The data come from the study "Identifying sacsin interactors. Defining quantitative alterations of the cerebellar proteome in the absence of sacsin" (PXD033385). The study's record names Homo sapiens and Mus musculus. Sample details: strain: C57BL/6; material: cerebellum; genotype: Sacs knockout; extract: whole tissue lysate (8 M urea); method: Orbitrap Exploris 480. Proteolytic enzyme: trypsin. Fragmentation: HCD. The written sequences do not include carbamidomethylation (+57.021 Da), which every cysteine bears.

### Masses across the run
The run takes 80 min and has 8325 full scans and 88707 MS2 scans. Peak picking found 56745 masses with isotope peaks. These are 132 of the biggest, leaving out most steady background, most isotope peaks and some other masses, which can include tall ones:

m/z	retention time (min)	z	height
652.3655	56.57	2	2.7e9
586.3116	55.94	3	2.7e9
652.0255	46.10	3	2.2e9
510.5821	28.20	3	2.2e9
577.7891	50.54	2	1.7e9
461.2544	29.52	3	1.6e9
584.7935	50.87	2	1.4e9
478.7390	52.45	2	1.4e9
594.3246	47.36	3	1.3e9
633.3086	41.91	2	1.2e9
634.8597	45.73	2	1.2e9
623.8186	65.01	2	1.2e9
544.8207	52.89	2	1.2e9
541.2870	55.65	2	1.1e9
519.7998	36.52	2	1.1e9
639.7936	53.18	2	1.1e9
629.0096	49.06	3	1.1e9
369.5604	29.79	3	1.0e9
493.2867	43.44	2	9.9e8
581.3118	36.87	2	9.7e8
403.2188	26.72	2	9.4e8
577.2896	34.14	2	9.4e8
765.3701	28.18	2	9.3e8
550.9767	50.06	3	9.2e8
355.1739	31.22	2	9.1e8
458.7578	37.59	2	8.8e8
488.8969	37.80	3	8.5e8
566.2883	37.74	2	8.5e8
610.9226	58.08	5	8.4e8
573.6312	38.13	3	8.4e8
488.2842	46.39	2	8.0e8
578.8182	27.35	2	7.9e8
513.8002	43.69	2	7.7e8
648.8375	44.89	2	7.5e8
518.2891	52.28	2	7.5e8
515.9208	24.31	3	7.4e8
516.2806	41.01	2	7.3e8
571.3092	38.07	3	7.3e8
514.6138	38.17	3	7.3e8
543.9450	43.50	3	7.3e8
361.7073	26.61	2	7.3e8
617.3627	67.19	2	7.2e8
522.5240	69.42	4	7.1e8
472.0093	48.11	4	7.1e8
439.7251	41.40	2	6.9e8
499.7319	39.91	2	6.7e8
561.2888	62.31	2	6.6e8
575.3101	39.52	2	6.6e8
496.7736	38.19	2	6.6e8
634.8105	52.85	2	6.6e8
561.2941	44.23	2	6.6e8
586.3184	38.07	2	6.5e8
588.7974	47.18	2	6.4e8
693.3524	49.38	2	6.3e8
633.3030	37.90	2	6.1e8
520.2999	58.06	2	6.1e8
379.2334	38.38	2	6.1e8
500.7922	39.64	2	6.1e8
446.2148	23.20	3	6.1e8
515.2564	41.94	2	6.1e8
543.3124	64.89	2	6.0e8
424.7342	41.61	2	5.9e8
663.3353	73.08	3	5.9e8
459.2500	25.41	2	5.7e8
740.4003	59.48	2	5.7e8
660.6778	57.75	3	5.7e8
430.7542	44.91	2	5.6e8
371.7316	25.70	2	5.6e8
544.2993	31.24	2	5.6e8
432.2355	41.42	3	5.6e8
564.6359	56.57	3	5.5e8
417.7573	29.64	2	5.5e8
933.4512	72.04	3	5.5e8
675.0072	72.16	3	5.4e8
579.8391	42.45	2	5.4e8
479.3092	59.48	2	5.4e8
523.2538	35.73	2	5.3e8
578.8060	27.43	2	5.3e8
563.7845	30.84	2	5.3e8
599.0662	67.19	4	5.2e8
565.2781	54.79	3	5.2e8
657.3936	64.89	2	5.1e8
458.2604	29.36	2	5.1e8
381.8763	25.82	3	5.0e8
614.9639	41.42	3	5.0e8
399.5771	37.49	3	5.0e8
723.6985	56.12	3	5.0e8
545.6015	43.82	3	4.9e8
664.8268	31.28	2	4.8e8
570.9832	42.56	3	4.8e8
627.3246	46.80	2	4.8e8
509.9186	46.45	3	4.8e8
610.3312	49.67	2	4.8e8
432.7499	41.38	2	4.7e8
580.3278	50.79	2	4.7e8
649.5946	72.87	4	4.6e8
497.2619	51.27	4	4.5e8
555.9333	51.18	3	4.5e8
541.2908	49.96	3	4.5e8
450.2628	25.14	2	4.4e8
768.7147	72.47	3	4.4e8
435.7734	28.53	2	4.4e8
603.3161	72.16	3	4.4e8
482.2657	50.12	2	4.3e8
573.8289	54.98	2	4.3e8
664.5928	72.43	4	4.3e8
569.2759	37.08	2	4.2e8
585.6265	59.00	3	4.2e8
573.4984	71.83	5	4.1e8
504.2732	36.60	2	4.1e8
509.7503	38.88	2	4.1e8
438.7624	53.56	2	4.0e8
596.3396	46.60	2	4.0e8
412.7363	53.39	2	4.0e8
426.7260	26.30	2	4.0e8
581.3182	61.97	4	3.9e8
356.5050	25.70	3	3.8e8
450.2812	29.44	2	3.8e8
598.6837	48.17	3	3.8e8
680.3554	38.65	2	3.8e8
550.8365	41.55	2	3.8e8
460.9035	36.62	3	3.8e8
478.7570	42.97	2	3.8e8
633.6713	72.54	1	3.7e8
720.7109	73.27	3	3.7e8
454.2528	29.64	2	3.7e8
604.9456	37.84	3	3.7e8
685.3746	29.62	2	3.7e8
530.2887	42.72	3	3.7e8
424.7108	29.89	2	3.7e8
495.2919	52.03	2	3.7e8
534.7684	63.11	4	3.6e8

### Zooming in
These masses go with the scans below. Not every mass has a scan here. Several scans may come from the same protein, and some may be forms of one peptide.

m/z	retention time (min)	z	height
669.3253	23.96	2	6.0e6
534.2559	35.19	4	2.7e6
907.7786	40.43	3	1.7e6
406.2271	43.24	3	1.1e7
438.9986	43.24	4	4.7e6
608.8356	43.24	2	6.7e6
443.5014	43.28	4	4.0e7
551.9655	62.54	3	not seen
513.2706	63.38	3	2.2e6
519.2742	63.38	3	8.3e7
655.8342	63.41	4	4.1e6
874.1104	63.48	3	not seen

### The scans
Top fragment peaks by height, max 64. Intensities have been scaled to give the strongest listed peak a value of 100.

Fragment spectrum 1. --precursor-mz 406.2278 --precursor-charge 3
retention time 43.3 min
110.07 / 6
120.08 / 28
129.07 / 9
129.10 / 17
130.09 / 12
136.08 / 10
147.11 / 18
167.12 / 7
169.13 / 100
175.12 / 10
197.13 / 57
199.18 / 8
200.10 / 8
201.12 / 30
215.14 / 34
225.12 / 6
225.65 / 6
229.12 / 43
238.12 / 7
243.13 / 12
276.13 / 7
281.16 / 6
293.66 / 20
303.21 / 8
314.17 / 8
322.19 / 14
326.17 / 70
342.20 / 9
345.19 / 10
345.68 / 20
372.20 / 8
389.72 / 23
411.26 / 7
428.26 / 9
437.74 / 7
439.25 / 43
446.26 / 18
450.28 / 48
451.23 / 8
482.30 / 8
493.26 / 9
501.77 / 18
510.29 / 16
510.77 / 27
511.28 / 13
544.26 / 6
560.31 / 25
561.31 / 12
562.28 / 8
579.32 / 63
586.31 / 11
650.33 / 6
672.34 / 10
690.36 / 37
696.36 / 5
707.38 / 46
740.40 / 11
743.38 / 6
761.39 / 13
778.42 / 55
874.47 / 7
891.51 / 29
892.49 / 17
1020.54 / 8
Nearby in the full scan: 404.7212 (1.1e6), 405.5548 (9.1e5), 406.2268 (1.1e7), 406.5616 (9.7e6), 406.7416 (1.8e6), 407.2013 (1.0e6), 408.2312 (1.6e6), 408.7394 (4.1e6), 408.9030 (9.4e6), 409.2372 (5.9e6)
Assignments: 147.11 is y1 +K, 303.21 is y2 +R, 450.28 is y3 +F, 225.65 is y3(2+), 579.32 is y4 +E, 707.38 is y5 +Q, 778.42 is y6 +A, 389.72 is y6(2+), 891.51 is y7 +L, 446.26 is y7(2+), 1020.54 is y8 +E, 510.77 is y8(2+), 560.31 is y9(2+) +V, 197.13 is b2 +PV, 326.17 is b3 +E, 439.25 is b4 +L, 510.29 is b5 +A, 129.10 is y1-H2O, 130.09 is y1-NH3, 561.31 is y4-H2O, 281.16 is y4-H2O(2+), 690.36 is y5-NH3, 345.19 is y5-H2O(2+), 345.68 is y5-NH3(2+), 761.39 is y6-NH3, 874.47 is y7-NH3, 437.74 is y7-NH3(2+), 501.77 is y8-H2O(2+), 169.13 is a2, 411.26 is a4, 482.30 is a5, 200.10 is int(AQ), 201.12 is int(VE-CO), 215.14 is int(EL-CO), 225.12 is int(EL-H2O), 229.12 is int(VE), 243.13 is int(EL), 314.17 is int(ELA), 342.20 is int(VEL), 120.08 is F immonium
ID: PVELAQEFRK
ID confidence: 0.99
Protein: NADH dehydrogenase [ubiquinone] iron-sulfur protein 3, mitochondrial (Ndufs3, Q9DCT2)

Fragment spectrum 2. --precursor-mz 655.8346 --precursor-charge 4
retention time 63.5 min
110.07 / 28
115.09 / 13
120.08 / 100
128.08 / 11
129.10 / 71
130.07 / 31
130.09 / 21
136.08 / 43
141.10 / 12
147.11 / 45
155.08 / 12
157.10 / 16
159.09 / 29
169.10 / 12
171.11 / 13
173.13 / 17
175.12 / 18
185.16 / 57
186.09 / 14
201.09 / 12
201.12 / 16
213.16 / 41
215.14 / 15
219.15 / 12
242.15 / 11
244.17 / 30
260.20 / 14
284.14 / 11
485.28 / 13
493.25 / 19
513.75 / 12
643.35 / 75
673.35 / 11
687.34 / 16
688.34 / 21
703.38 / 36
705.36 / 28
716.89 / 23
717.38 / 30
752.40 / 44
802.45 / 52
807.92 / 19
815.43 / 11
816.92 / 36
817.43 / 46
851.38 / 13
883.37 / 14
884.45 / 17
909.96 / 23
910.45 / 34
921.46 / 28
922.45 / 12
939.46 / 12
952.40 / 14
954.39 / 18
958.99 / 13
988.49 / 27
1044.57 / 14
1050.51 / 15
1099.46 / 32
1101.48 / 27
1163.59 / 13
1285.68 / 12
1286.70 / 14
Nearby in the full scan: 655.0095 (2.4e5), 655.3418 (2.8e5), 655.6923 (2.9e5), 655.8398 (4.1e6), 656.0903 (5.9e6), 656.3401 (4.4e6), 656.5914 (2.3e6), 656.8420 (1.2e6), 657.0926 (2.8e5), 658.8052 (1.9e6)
Assignments: 147.11 is y1 +K, 260.20 is y2 +L, 1285.68 is y11, 643.35 is y11(2+), 716.89 is y12(2+) +F, 752.40 is y13(2+) +A, 816.92 is y14(2+) +E, 909.96 is y15(2+) +W, 705.36 is b6, 988.49 is b8 +PW, 129.10 is y1-H2O, 130.09 is y1-NH3, 807.92 is y14-H2O(2+), 1050.51 is y18-NH3(2+), 687.34 is b6-H2O, 688.34 is b6-NH3, 120.08 is F immonium, 136.08 is Y immonium, 159.09 is W immonium, 717.38 is y12(2+)+i
ID: KFDLNSPWEAFPAYRQPPESLK
ID confidence: 0.90
Protein: NADH dehydrogenase [ubiquinone] iron-sulfur protein 3, mitochondrial (Ndufs3, Q9DCT2)

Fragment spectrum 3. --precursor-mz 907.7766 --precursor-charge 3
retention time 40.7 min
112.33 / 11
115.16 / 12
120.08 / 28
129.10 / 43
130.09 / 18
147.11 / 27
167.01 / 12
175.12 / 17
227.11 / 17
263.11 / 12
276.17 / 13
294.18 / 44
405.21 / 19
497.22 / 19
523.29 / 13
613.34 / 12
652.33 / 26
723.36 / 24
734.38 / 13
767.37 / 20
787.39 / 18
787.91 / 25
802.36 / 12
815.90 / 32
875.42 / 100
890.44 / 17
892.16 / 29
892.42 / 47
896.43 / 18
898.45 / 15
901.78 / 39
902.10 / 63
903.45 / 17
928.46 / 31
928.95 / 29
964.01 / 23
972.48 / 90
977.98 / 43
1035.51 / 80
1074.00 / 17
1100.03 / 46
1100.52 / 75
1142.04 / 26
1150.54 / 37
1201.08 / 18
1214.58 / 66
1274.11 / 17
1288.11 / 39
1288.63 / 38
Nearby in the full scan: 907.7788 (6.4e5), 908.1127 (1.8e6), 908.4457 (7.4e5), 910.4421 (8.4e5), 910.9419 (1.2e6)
Assignments: 147.11 is y1 +K, 294.18 is y2 +F, 523.29 is y4 +TQ, 652.33 is y5 +E, 767.37 is y6 +D, 875.42 is y15(2+), 613.34 is b6, 972.48 is b9 +PFD, 723.36 is b13(2+), 787.39 is b14(2+) +Q, 815.90 is b15(2+) +G, 928.46 is b17(2+) +PQ, 977.98 is b18(2+) +V, 1035.51 is b19(2+) +D, 1100.03 is b20(2+) +E, 1150.54 is b21(2+) +T, 1214.58 is b22(2+) +Q, 1288.11 is b23(2+) +F, 129.10 is y1-H2O, 130.09 is y1-NH3, 276.17 is y2-H2O, 405.21 is y3-NH3, 227.11 is b2-NH3, 1142.04 is b21-NH3(2+), 901.78 is precursor-H2O(3+), 902.10 is precursor-NH3(3+), 120.08 is F immonium
ID: SRVVGNPFDSRTEQGPQVDETQFK
ID confidence: 0.99
Protein: Aldehyde dehydrogenase, mitochondrial (Aldh2, P47738)

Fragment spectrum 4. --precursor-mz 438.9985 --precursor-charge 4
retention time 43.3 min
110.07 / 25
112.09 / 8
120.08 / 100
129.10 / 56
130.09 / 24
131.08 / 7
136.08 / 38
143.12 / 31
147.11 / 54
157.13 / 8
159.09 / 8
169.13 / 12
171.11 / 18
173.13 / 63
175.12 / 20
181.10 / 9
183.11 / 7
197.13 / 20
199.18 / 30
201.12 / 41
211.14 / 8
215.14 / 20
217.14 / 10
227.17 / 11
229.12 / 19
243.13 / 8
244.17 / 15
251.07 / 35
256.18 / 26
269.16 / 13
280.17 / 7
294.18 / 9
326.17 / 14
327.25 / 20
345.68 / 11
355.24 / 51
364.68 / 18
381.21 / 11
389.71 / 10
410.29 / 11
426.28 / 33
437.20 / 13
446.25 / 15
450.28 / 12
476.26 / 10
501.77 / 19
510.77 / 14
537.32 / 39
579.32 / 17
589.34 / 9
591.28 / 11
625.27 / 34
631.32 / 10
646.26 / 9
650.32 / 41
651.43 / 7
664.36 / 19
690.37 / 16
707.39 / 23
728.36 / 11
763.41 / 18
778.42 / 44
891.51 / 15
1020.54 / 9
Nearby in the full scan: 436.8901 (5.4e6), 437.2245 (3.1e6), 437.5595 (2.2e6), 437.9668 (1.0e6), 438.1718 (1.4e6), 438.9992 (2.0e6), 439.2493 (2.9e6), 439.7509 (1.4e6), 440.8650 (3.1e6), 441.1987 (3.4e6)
Compared with scan 1, the neutral mass is about 536.30 Da heavier. The two peak together, so the shorter may have broken off the longer in the ion source. Recurring here: scan 1's y4, y5, y6, y6(2+), y7, y7(2+), y8 and y8(2+).
Assignments: 147.11 is y1 +K, 450.28 is y3 +FR, 579.32 is y4 +E, 707.39 is y5 +Q, 778.42 is y6 +A, 389.71 is y6(2+), 891.51 is y7 +L, 446.25 is y7(2+), 1020.54 is y8 +E, 510.77 is y8(2+), 664.36 is y11(2+) +E(-h2o)PV, 256.18 is b2 +RV, 355.24 is b3 +V, 426.28 is b4 +A, 537.32 is b5 +E(-h2o), 269.16 is b5(2+), 129.10 is y1-H2O, 130.09 is y1-NH3, 690.37 is y5-NH3, 345.68 is y5-NH3(2+), 501.77 is y8-H2O(2+), 120.08 is b2-NH3(2+), 327.25 is a3, 143.12 is int(VA-CO), 169.13 is int(PV-CO), 171.11 is int(VA), 197.13 is int(PV), 201.12 is int(VE-CO), 215.14 is int(EL-CO), 229.12 is int(VE), 243.13 is int(EL), 326.17 is int(PVE), 381.21 is int(VVAE(-h2o)), 437.20 is int(E(-h2o)PVE), 112.09 is R-NH3 immonium
ID: RVVAE(-h2o)PVELAQEFRK
ID confidence: 0.90
Protein: NADH dehydrogenase [ubiquinone] iron-sulfur protein 3, mitochondrial (Ndufs3, Q9DCT2)

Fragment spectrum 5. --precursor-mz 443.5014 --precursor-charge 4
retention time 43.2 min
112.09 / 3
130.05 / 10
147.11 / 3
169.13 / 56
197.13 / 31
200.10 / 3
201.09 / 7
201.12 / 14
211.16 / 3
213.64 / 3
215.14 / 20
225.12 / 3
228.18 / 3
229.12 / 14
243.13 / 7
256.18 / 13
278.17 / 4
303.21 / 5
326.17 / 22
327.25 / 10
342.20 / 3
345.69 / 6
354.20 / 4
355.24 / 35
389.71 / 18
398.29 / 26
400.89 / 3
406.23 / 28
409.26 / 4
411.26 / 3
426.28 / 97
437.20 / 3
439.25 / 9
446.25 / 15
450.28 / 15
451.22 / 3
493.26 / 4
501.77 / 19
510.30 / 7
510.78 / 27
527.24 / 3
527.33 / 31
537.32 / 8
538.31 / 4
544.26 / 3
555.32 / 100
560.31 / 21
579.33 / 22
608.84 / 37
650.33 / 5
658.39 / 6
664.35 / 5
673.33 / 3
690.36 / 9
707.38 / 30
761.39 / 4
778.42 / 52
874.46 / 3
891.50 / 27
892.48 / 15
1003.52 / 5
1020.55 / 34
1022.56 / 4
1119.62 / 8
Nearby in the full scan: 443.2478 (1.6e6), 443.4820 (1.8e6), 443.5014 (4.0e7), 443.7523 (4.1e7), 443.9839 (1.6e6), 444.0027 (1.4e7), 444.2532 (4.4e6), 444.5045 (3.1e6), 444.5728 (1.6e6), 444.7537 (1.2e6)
Compared with scan 4, the neutral mass is about 18.01 Da heavier. The peaks in common include that scan's y4, y5, y6, y6(2+), y7, y7(2+), y8 and y8(2+). Shifted by that mass, divided by the ion's charge: that scan's b5 to 555.32, b5(2+) to 278.17.
Assignments: 147.11 is y1 +K, 303.21 is y2 +R, 450.28 is y3 +F, 579.33 is y4 +E, 707.38 is y5 +Q, 354.20 is y5(2+), 778.42 is y6 +A, 389.71 is y6(2+), 891.50 is y7 +L, 446.25 is y7(2+), 1020.55 is y8 +E, 510.78 is y8(2+), 1119.62 is y9 +V, 560.31 is y9(2+), 608.84 is y10(2+) +P, 406.23 is y10(3+), 256.18 is b2 +RV, 355.24 is b3 +V, 426.28 is b4 +A, 213.64 is b4(2+), 555.32 is b5 +E, 278.17 is b5(2+), 690.36 is y5-NH3, 345.69 is y5-NH3(2+), 761.39 is y6-NH3, 1003.52 is y8-NH3, 501.77 is y8-H2O(2+), 664.35 is y11-H2O(2+), 409.26 is b4-NH3, 537.32 is b5-H2O, 228.18 is a2, 327.25 is a3, 398.29 is a4, 527.33 is a5, 169.13 is int(PV-CO), 197.13 is int(PV), 200.10 is int(AQ), 201.09 is int(AE), 201.12 is int(VE-CO), 215.14 is int(EL-CO), 225.12 is int(EL-H2O), 229.12 is int(VE), 243.13 is int(EL), 326.17 is int(EPV), 342.20 is int(VEL), 439.25 is int(PVEL), 510.30 is int(PVELA), 112.09 is R-NH3 immonium
ID: RVVAEPVELAQEFRK
ID confidence: 0.99
Protein: NADH dehydrogenase [ubiquinone] iron-sulfur protein 3, mitochondrial (Ndufs3, Q9DCT2)

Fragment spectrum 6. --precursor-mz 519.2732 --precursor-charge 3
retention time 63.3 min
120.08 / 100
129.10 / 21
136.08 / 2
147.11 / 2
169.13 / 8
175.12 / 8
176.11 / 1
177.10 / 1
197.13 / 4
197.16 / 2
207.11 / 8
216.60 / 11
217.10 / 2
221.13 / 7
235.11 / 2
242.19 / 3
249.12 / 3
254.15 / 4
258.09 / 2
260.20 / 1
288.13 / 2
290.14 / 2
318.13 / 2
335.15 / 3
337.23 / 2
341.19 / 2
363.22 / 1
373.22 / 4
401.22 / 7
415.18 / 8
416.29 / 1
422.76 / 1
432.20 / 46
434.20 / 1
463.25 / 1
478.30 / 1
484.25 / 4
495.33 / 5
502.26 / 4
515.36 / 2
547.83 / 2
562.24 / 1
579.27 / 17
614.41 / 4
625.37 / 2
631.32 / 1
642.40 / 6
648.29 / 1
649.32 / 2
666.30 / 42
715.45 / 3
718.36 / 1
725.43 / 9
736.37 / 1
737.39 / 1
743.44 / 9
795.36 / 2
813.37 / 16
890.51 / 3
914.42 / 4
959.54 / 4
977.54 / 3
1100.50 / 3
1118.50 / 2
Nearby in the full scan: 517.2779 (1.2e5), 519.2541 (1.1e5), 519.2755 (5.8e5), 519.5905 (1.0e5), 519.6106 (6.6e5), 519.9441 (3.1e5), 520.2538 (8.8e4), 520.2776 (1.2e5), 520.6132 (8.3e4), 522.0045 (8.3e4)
Assignments: 175.12 is y1 +R, 335.15 is y2 +C, 432.20 is y3 +P, 216.60 is y3(2+), 579.27 is y4 +F, 290.14 is y4(2+), 666.30 is y5 +S, 813.37 is y6 +F, 914.42 is y7 +T, 1118.50 is y9 +GF, 242.19 is b2 +KL, 495.33 is b5 +PVG, 642.40 is b6 +F, 743.44 is b7 +T, 890.51 is b8 +F, 977.54 is b9 +S, 318.13 is y2-NH3, 415.18 is y3-NH3, 562.24 is y4-NH3, 648.29 is y5-H2O, 795.36 is y6-H2O, 1100.50 is y9-H2O, 478.30 is b5-NH3, 625.37 is b6-NH3, 725.43 is b7-H2O, 363.22 is b7-H2O(2+), 959.54 is b9-H2O, 715.45 is a7, 169.13 is int(PV-CO), 197.13 is int(PV), 207.11 is int(FS-CO), 221.13 is int(FT-CO), 235.11 is int(FS), 249.12 is int(FT), 254.15 is int(PVG), 258.09 is int(PC), 401.22 is int(PVGF), 502.26 is int(PVGFT), 120.08 is F immonium
ID: KLPVGFTFSFPCR
ID confidence: 0.99
Protein: Hexokinase-1 (Hk1, P17710)

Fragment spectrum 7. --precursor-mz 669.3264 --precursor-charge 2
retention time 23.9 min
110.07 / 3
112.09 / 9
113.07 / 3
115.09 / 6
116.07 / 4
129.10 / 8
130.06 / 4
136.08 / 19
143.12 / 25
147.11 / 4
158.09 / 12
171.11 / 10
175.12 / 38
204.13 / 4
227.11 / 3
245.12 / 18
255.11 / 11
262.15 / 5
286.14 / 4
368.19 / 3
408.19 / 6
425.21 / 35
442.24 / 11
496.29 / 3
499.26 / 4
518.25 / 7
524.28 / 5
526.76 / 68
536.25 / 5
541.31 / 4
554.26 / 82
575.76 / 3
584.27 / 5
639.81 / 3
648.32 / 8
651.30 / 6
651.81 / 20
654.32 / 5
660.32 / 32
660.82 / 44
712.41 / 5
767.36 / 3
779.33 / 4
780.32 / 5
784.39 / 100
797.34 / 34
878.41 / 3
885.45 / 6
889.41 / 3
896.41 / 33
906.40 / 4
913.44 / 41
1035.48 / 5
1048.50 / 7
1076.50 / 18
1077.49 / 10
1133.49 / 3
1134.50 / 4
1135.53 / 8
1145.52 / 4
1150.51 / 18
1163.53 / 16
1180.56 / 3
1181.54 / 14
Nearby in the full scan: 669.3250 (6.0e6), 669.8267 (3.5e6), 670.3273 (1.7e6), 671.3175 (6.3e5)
Assignments: 175.12 is y1 +R, 262.15 is y2 +S, 425.21 is y3 +Y, 554.26 is y4 +E, 797.34 is y6 +QD, 896.41 is y7 +V, 526.76 is y8(2+) +R, 584.27 is y9(2+) +D, 171.11 is b2 +GL, 286.14 is b3 +D, 442.24 is b4 +R, 541.31 is b5 +V, 784.39 is b7 +QD, 913.44 is b8 +E, 1076.50 is b9 +Y, 1163.53 is b10 +S, 158.09 is y1-NH3, 245.12 is y2-NH3, 408.19 is y3-NH3, 536.25 is y4-H2O, 779.33 is y6-H2O, 780.32 is y6-NH3, 1035.48 is y8-NH3, 518.25 is y8-NH3(2+), 1150.51 is y9-NH3, 575.76 is y9-NH3(2+), 524.28 is b5-NH3, 767.36 is b7-NH3, 1145.52 is b10-H2O, 143.12 is a2, 1048.50 is a9, 660.32 is precursor-H2O(2+), 660.82 is precursor-NH3(2+), 499.26 is int(DRVQ), 112.09 is R-NH3 immonium, 136.08 is Y immonium
ID: GLDRVQDEYSR
ID confidence: 0.99
Protein: Synaptic vesicle glycoprotein 2A (Sv2a, Q9JIS5)

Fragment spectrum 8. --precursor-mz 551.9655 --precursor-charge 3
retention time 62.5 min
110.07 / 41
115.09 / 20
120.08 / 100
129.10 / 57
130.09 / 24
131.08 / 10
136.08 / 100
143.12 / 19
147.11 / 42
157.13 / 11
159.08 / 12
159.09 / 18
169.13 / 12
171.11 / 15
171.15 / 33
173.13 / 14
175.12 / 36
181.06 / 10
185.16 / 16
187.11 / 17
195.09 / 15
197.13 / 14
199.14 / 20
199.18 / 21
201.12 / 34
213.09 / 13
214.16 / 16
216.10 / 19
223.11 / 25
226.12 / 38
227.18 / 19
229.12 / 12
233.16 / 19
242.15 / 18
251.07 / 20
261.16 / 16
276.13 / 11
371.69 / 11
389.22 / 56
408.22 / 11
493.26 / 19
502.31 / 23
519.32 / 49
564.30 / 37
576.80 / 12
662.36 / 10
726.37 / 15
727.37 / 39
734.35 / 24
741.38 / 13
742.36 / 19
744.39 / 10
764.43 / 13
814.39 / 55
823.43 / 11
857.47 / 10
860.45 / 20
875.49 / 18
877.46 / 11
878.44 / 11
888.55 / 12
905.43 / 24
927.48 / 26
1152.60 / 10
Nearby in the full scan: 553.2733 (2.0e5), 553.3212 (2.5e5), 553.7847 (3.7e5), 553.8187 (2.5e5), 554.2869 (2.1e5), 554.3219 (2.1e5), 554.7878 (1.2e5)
Assignments: 147.11 is y1 +K, 493.26 is y5, 564.30 is y6 +A, 727.37 is y7 +Y, 814.39 is y8 +S, 927.48 is y9 +I, 1152.60 is y11 +PQ, 576.80 is y11(2+), 261.16 is b2 +LF, 389.22 is b3 +Q, 502.31 is b4 +I, 129.10 is y1-H2O, 130.09 is y1-NH3, 201.12 is y2-NH3, 233.16 is a2, 131.08 is int(AS-CO), 159.08 is int(AS), 214.16 is int(QI-CO), 226.12 is int(PQ), 242.15 is int(QI), 276.13 is int(FQ), 120.08 is F immonium, 136.08 is Y immonium
ID: LFQIPQISYASTSAK
ID confidence: 0.99
Protein: Metabotropic glutamate receptor 2 (Grm2, Q14BI2) (or a close relative)

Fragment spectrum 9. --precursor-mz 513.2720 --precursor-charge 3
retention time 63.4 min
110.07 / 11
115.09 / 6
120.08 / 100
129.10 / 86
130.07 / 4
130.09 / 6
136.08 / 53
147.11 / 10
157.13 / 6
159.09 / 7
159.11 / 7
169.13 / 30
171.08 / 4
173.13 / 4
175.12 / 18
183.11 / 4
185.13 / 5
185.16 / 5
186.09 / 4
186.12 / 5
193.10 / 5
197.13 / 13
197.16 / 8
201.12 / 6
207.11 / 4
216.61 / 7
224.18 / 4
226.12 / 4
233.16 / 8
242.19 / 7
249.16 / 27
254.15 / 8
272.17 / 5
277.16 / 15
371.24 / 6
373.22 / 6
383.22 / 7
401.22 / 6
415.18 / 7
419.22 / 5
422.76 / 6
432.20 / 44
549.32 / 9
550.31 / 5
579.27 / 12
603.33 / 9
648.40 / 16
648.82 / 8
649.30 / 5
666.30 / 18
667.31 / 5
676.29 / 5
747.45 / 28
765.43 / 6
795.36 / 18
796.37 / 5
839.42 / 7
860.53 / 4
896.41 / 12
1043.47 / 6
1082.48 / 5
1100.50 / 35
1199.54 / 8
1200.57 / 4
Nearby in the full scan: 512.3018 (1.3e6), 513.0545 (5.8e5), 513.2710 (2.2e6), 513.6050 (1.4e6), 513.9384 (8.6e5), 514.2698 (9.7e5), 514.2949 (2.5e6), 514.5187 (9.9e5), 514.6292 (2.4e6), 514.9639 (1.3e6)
Relative to scan 6, this peptide measures about 18.00 Da lighter. Shared peaks include scan 6's b2, y1, y3, y3(2+), y4 and y5. Moved by the same mass: that scan's y7 to 896.41, y9 to 1100.50.
Assignments: 175.12 is y1 +R, 432.20 is y3 +PC, 216.61 is y3(2+), 579.27 is y4 +F, 666.30 is y5 +S, 896.41 is y7 +T(-h2o)F, 1043.47 is y8 +F, 1100.50 is y9 +G, 648.82 is y11(2+) +PV, 242.19 is b2 +KL, 415.18 is y3-NH3, 795.36 is y6-H2O, 1082.48 is y9-H2O, 224.18 is b2-H2O, 254.15 is int(PVG), 401.22 is int(PVGF), 120.08 is F immonium
ID: KLPVGFT(-h2o)FSFPCR
ID confidence: 0.60
Other possibilities: KLPVGFTFS(-h2o)FPCR (confidence 0.10)
Protein: Hexokinase-1 (Hk1, P17710), if the peptide is right

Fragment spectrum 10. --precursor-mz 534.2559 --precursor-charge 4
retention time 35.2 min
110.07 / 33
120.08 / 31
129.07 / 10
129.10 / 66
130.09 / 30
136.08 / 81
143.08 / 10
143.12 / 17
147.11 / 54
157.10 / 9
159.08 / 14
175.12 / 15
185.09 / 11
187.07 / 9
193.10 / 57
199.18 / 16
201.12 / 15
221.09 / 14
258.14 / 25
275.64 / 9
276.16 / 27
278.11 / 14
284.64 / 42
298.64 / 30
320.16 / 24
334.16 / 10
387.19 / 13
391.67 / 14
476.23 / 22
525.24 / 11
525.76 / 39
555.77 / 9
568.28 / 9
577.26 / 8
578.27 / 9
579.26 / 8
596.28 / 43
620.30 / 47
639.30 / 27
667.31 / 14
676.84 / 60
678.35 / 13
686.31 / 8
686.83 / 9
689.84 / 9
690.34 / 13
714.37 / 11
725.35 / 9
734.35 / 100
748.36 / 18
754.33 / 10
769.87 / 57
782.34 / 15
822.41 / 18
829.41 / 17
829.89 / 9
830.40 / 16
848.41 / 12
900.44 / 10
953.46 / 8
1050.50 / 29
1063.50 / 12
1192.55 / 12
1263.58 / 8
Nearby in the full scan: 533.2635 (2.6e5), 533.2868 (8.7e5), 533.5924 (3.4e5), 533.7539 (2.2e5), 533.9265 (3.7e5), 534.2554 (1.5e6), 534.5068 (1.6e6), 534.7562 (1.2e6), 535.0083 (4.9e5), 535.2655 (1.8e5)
Assignments: 147.11 is y1 +K, 276.16 is y2 +E, 476.23 is y4 +AE, 639.30 is y5 +Y, 754.33 is y6 +D, 555.77 is y9(2+) +RVT, 620.30 is y10(2+) +E, 676.84 is y11(2+) +L, 734.35 is y12(2+) +D, 769.87 is y13(2+) +A, 525.24 is b5, 596.28 is b6 +A, 298.64 is b6(2+), 667.31 is b7 +A, 334.16 is b7(2+), 782.34 is b8 +D, 391.67 is b8(2+), 748.36 is b14(2+), 829.89 is b15(2+) +Y, 129.10 is y1-H2O, 130.09 is y1-NH3, 258.14 is y2-H2O, 387.19 is y3-H2O, 725.35 is y12-H2O(2+), 578.27 is b6-H2O, 568.28 is a6, 129.07 is int(GA), 143.08 is int(AA), 159.08 is int(AD-CO), 187.07 is int(AD), 201.12 is int(VT), 110.07 is H immonium, 136.08 is Y immonium, 830.40 is b15(2+)+i
ID: KHDSGAADLERVTDYAEEK
ID confidence: 0.99
Protein: Huntingtin-interacting protein K (Hypk, Q9CR41)

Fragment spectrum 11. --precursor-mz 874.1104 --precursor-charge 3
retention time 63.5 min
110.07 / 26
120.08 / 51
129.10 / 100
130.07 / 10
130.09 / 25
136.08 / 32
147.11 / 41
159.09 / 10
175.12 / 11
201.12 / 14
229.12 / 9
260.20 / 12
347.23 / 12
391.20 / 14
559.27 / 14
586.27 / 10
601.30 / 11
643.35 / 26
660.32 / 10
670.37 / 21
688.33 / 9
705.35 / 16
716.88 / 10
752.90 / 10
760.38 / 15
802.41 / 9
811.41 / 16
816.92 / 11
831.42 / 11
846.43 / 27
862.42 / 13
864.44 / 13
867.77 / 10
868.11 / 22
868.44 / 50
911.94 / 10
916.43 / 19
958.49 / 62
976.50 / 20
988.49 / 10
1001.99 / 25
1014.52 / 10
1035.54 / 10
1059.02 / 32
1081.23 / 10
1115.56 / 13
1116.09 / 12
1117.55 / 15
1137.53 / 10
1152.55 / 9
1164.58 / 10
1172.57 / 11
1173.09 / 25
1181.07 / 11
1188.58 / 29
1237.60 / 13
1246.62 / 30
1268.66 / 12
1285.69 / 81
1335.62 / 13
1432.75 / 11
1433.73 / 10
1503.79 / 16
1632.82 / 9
The same neutral mass as scan 2, in a different charge state and at about the same time. Recurring here: that scan's b6, b8, y1, y2, y11, y11(2+), y12(2+) and y14(2+).
Assignments: 147.11 is y1 +K, 260.20 is y2 +L, 347.23 is y3 +S, 670.37 is y6 +PPE, 1285.69 is y11, 643.35 is y11(2+), 1432.75 is y12 +F, 716.88 is y12(2+), 1503.79 is y13 +A, 1632.82 is y14 +E, 816.92 is y14(2+), 958.49 is y16(2+) +PW, 1001.99 is y17(2+) +S, 1059.02 is y18(2+) +N, 1115.56 is y19(2+) +L, 1173.09 is y20(2+) +D, 1246.62 is y21(2+) +F, 391.20 is b3 +KFD, 705.35 is b6 +LNS, 802.41 is b7 +P, 988.49 is b8 +W, 1117.55 is b9 +E, 559.27 is b9(2+), 1188.58 is b10 +A, 1335.62 is b11 +F, 911.94 is b15(2+), 1181.07 is b20(2+), 1237.60 is b21(2+) +L, 129.10 is y1-H2O, 130.09 is y1-NH3, 1268.66 is y11-NH3, 1164.58 is y20-NH3(2+), 601.30 is b5-NH3, 688.33 is b6-NH3, 586.27 is b10-NH3(2+), 1172.57 is b20-NH3(2+), 868.11 is precursor-H2O(3+), 868.44 is precursor-NH3(3+), 201.12 is int(SL), 229.12 is int(DL), 120.08 is F immonium, 136.08 is Y immonium, 159.09 is W immonium
ID: KFDLNSPWEAFPAYRQPPESLK
ID confidence: 0.99
Protein: NADH dehydrogenase [ubiquinone] iron-sulfur protein 3, mitochondrial (Ndufs3, Q9DCT2)

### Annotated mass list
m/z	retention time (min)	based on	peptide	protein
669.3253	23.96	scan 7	GLDRVQDEYSR	Sv2a
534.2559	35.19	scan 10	KHDSGAADLERVTDYAEEK	Hypk
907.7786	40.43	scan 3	SRVVGNPFDSRTEQGPQVDETQFK	Aldh2
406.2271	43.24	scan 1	PVELAQEFRK	Ndufs3
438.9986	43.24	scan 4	RVVAE(-h2o)PVELAQEFRK	Ndufs3
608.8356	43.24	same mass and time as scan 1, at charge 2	PVELAQEFRK	Ndufs3
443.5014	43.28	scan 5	RVVAEPVELAQEFRK	Ndufs3
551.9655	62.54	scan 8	LFQIPQISYASTSAK	Grm2 (or a close relative)
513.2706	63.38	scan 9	KLPVGFT(-h2o)FSFPCR (uncertain)	Hk1, if the peptide is right
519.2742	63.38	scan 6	KLPVGFTFSFPCR	Hk1
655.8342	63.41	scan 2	KFDLNSPWEAFPAYRQPPESLK	Ndufs3
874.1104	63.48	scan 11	KFDLNSPWEAFPAYRQPPESLK	Ndufs3

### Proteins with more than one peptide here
- Scans 1, 2, 4, 5 and 11: 3 peptides of NADH dehydrogenase [ubiquinone] iron-sulfur protein 3, mitochondrial (Ndufs3, Q9DCT2). These scans cover residues 217-252 of its 263 residues.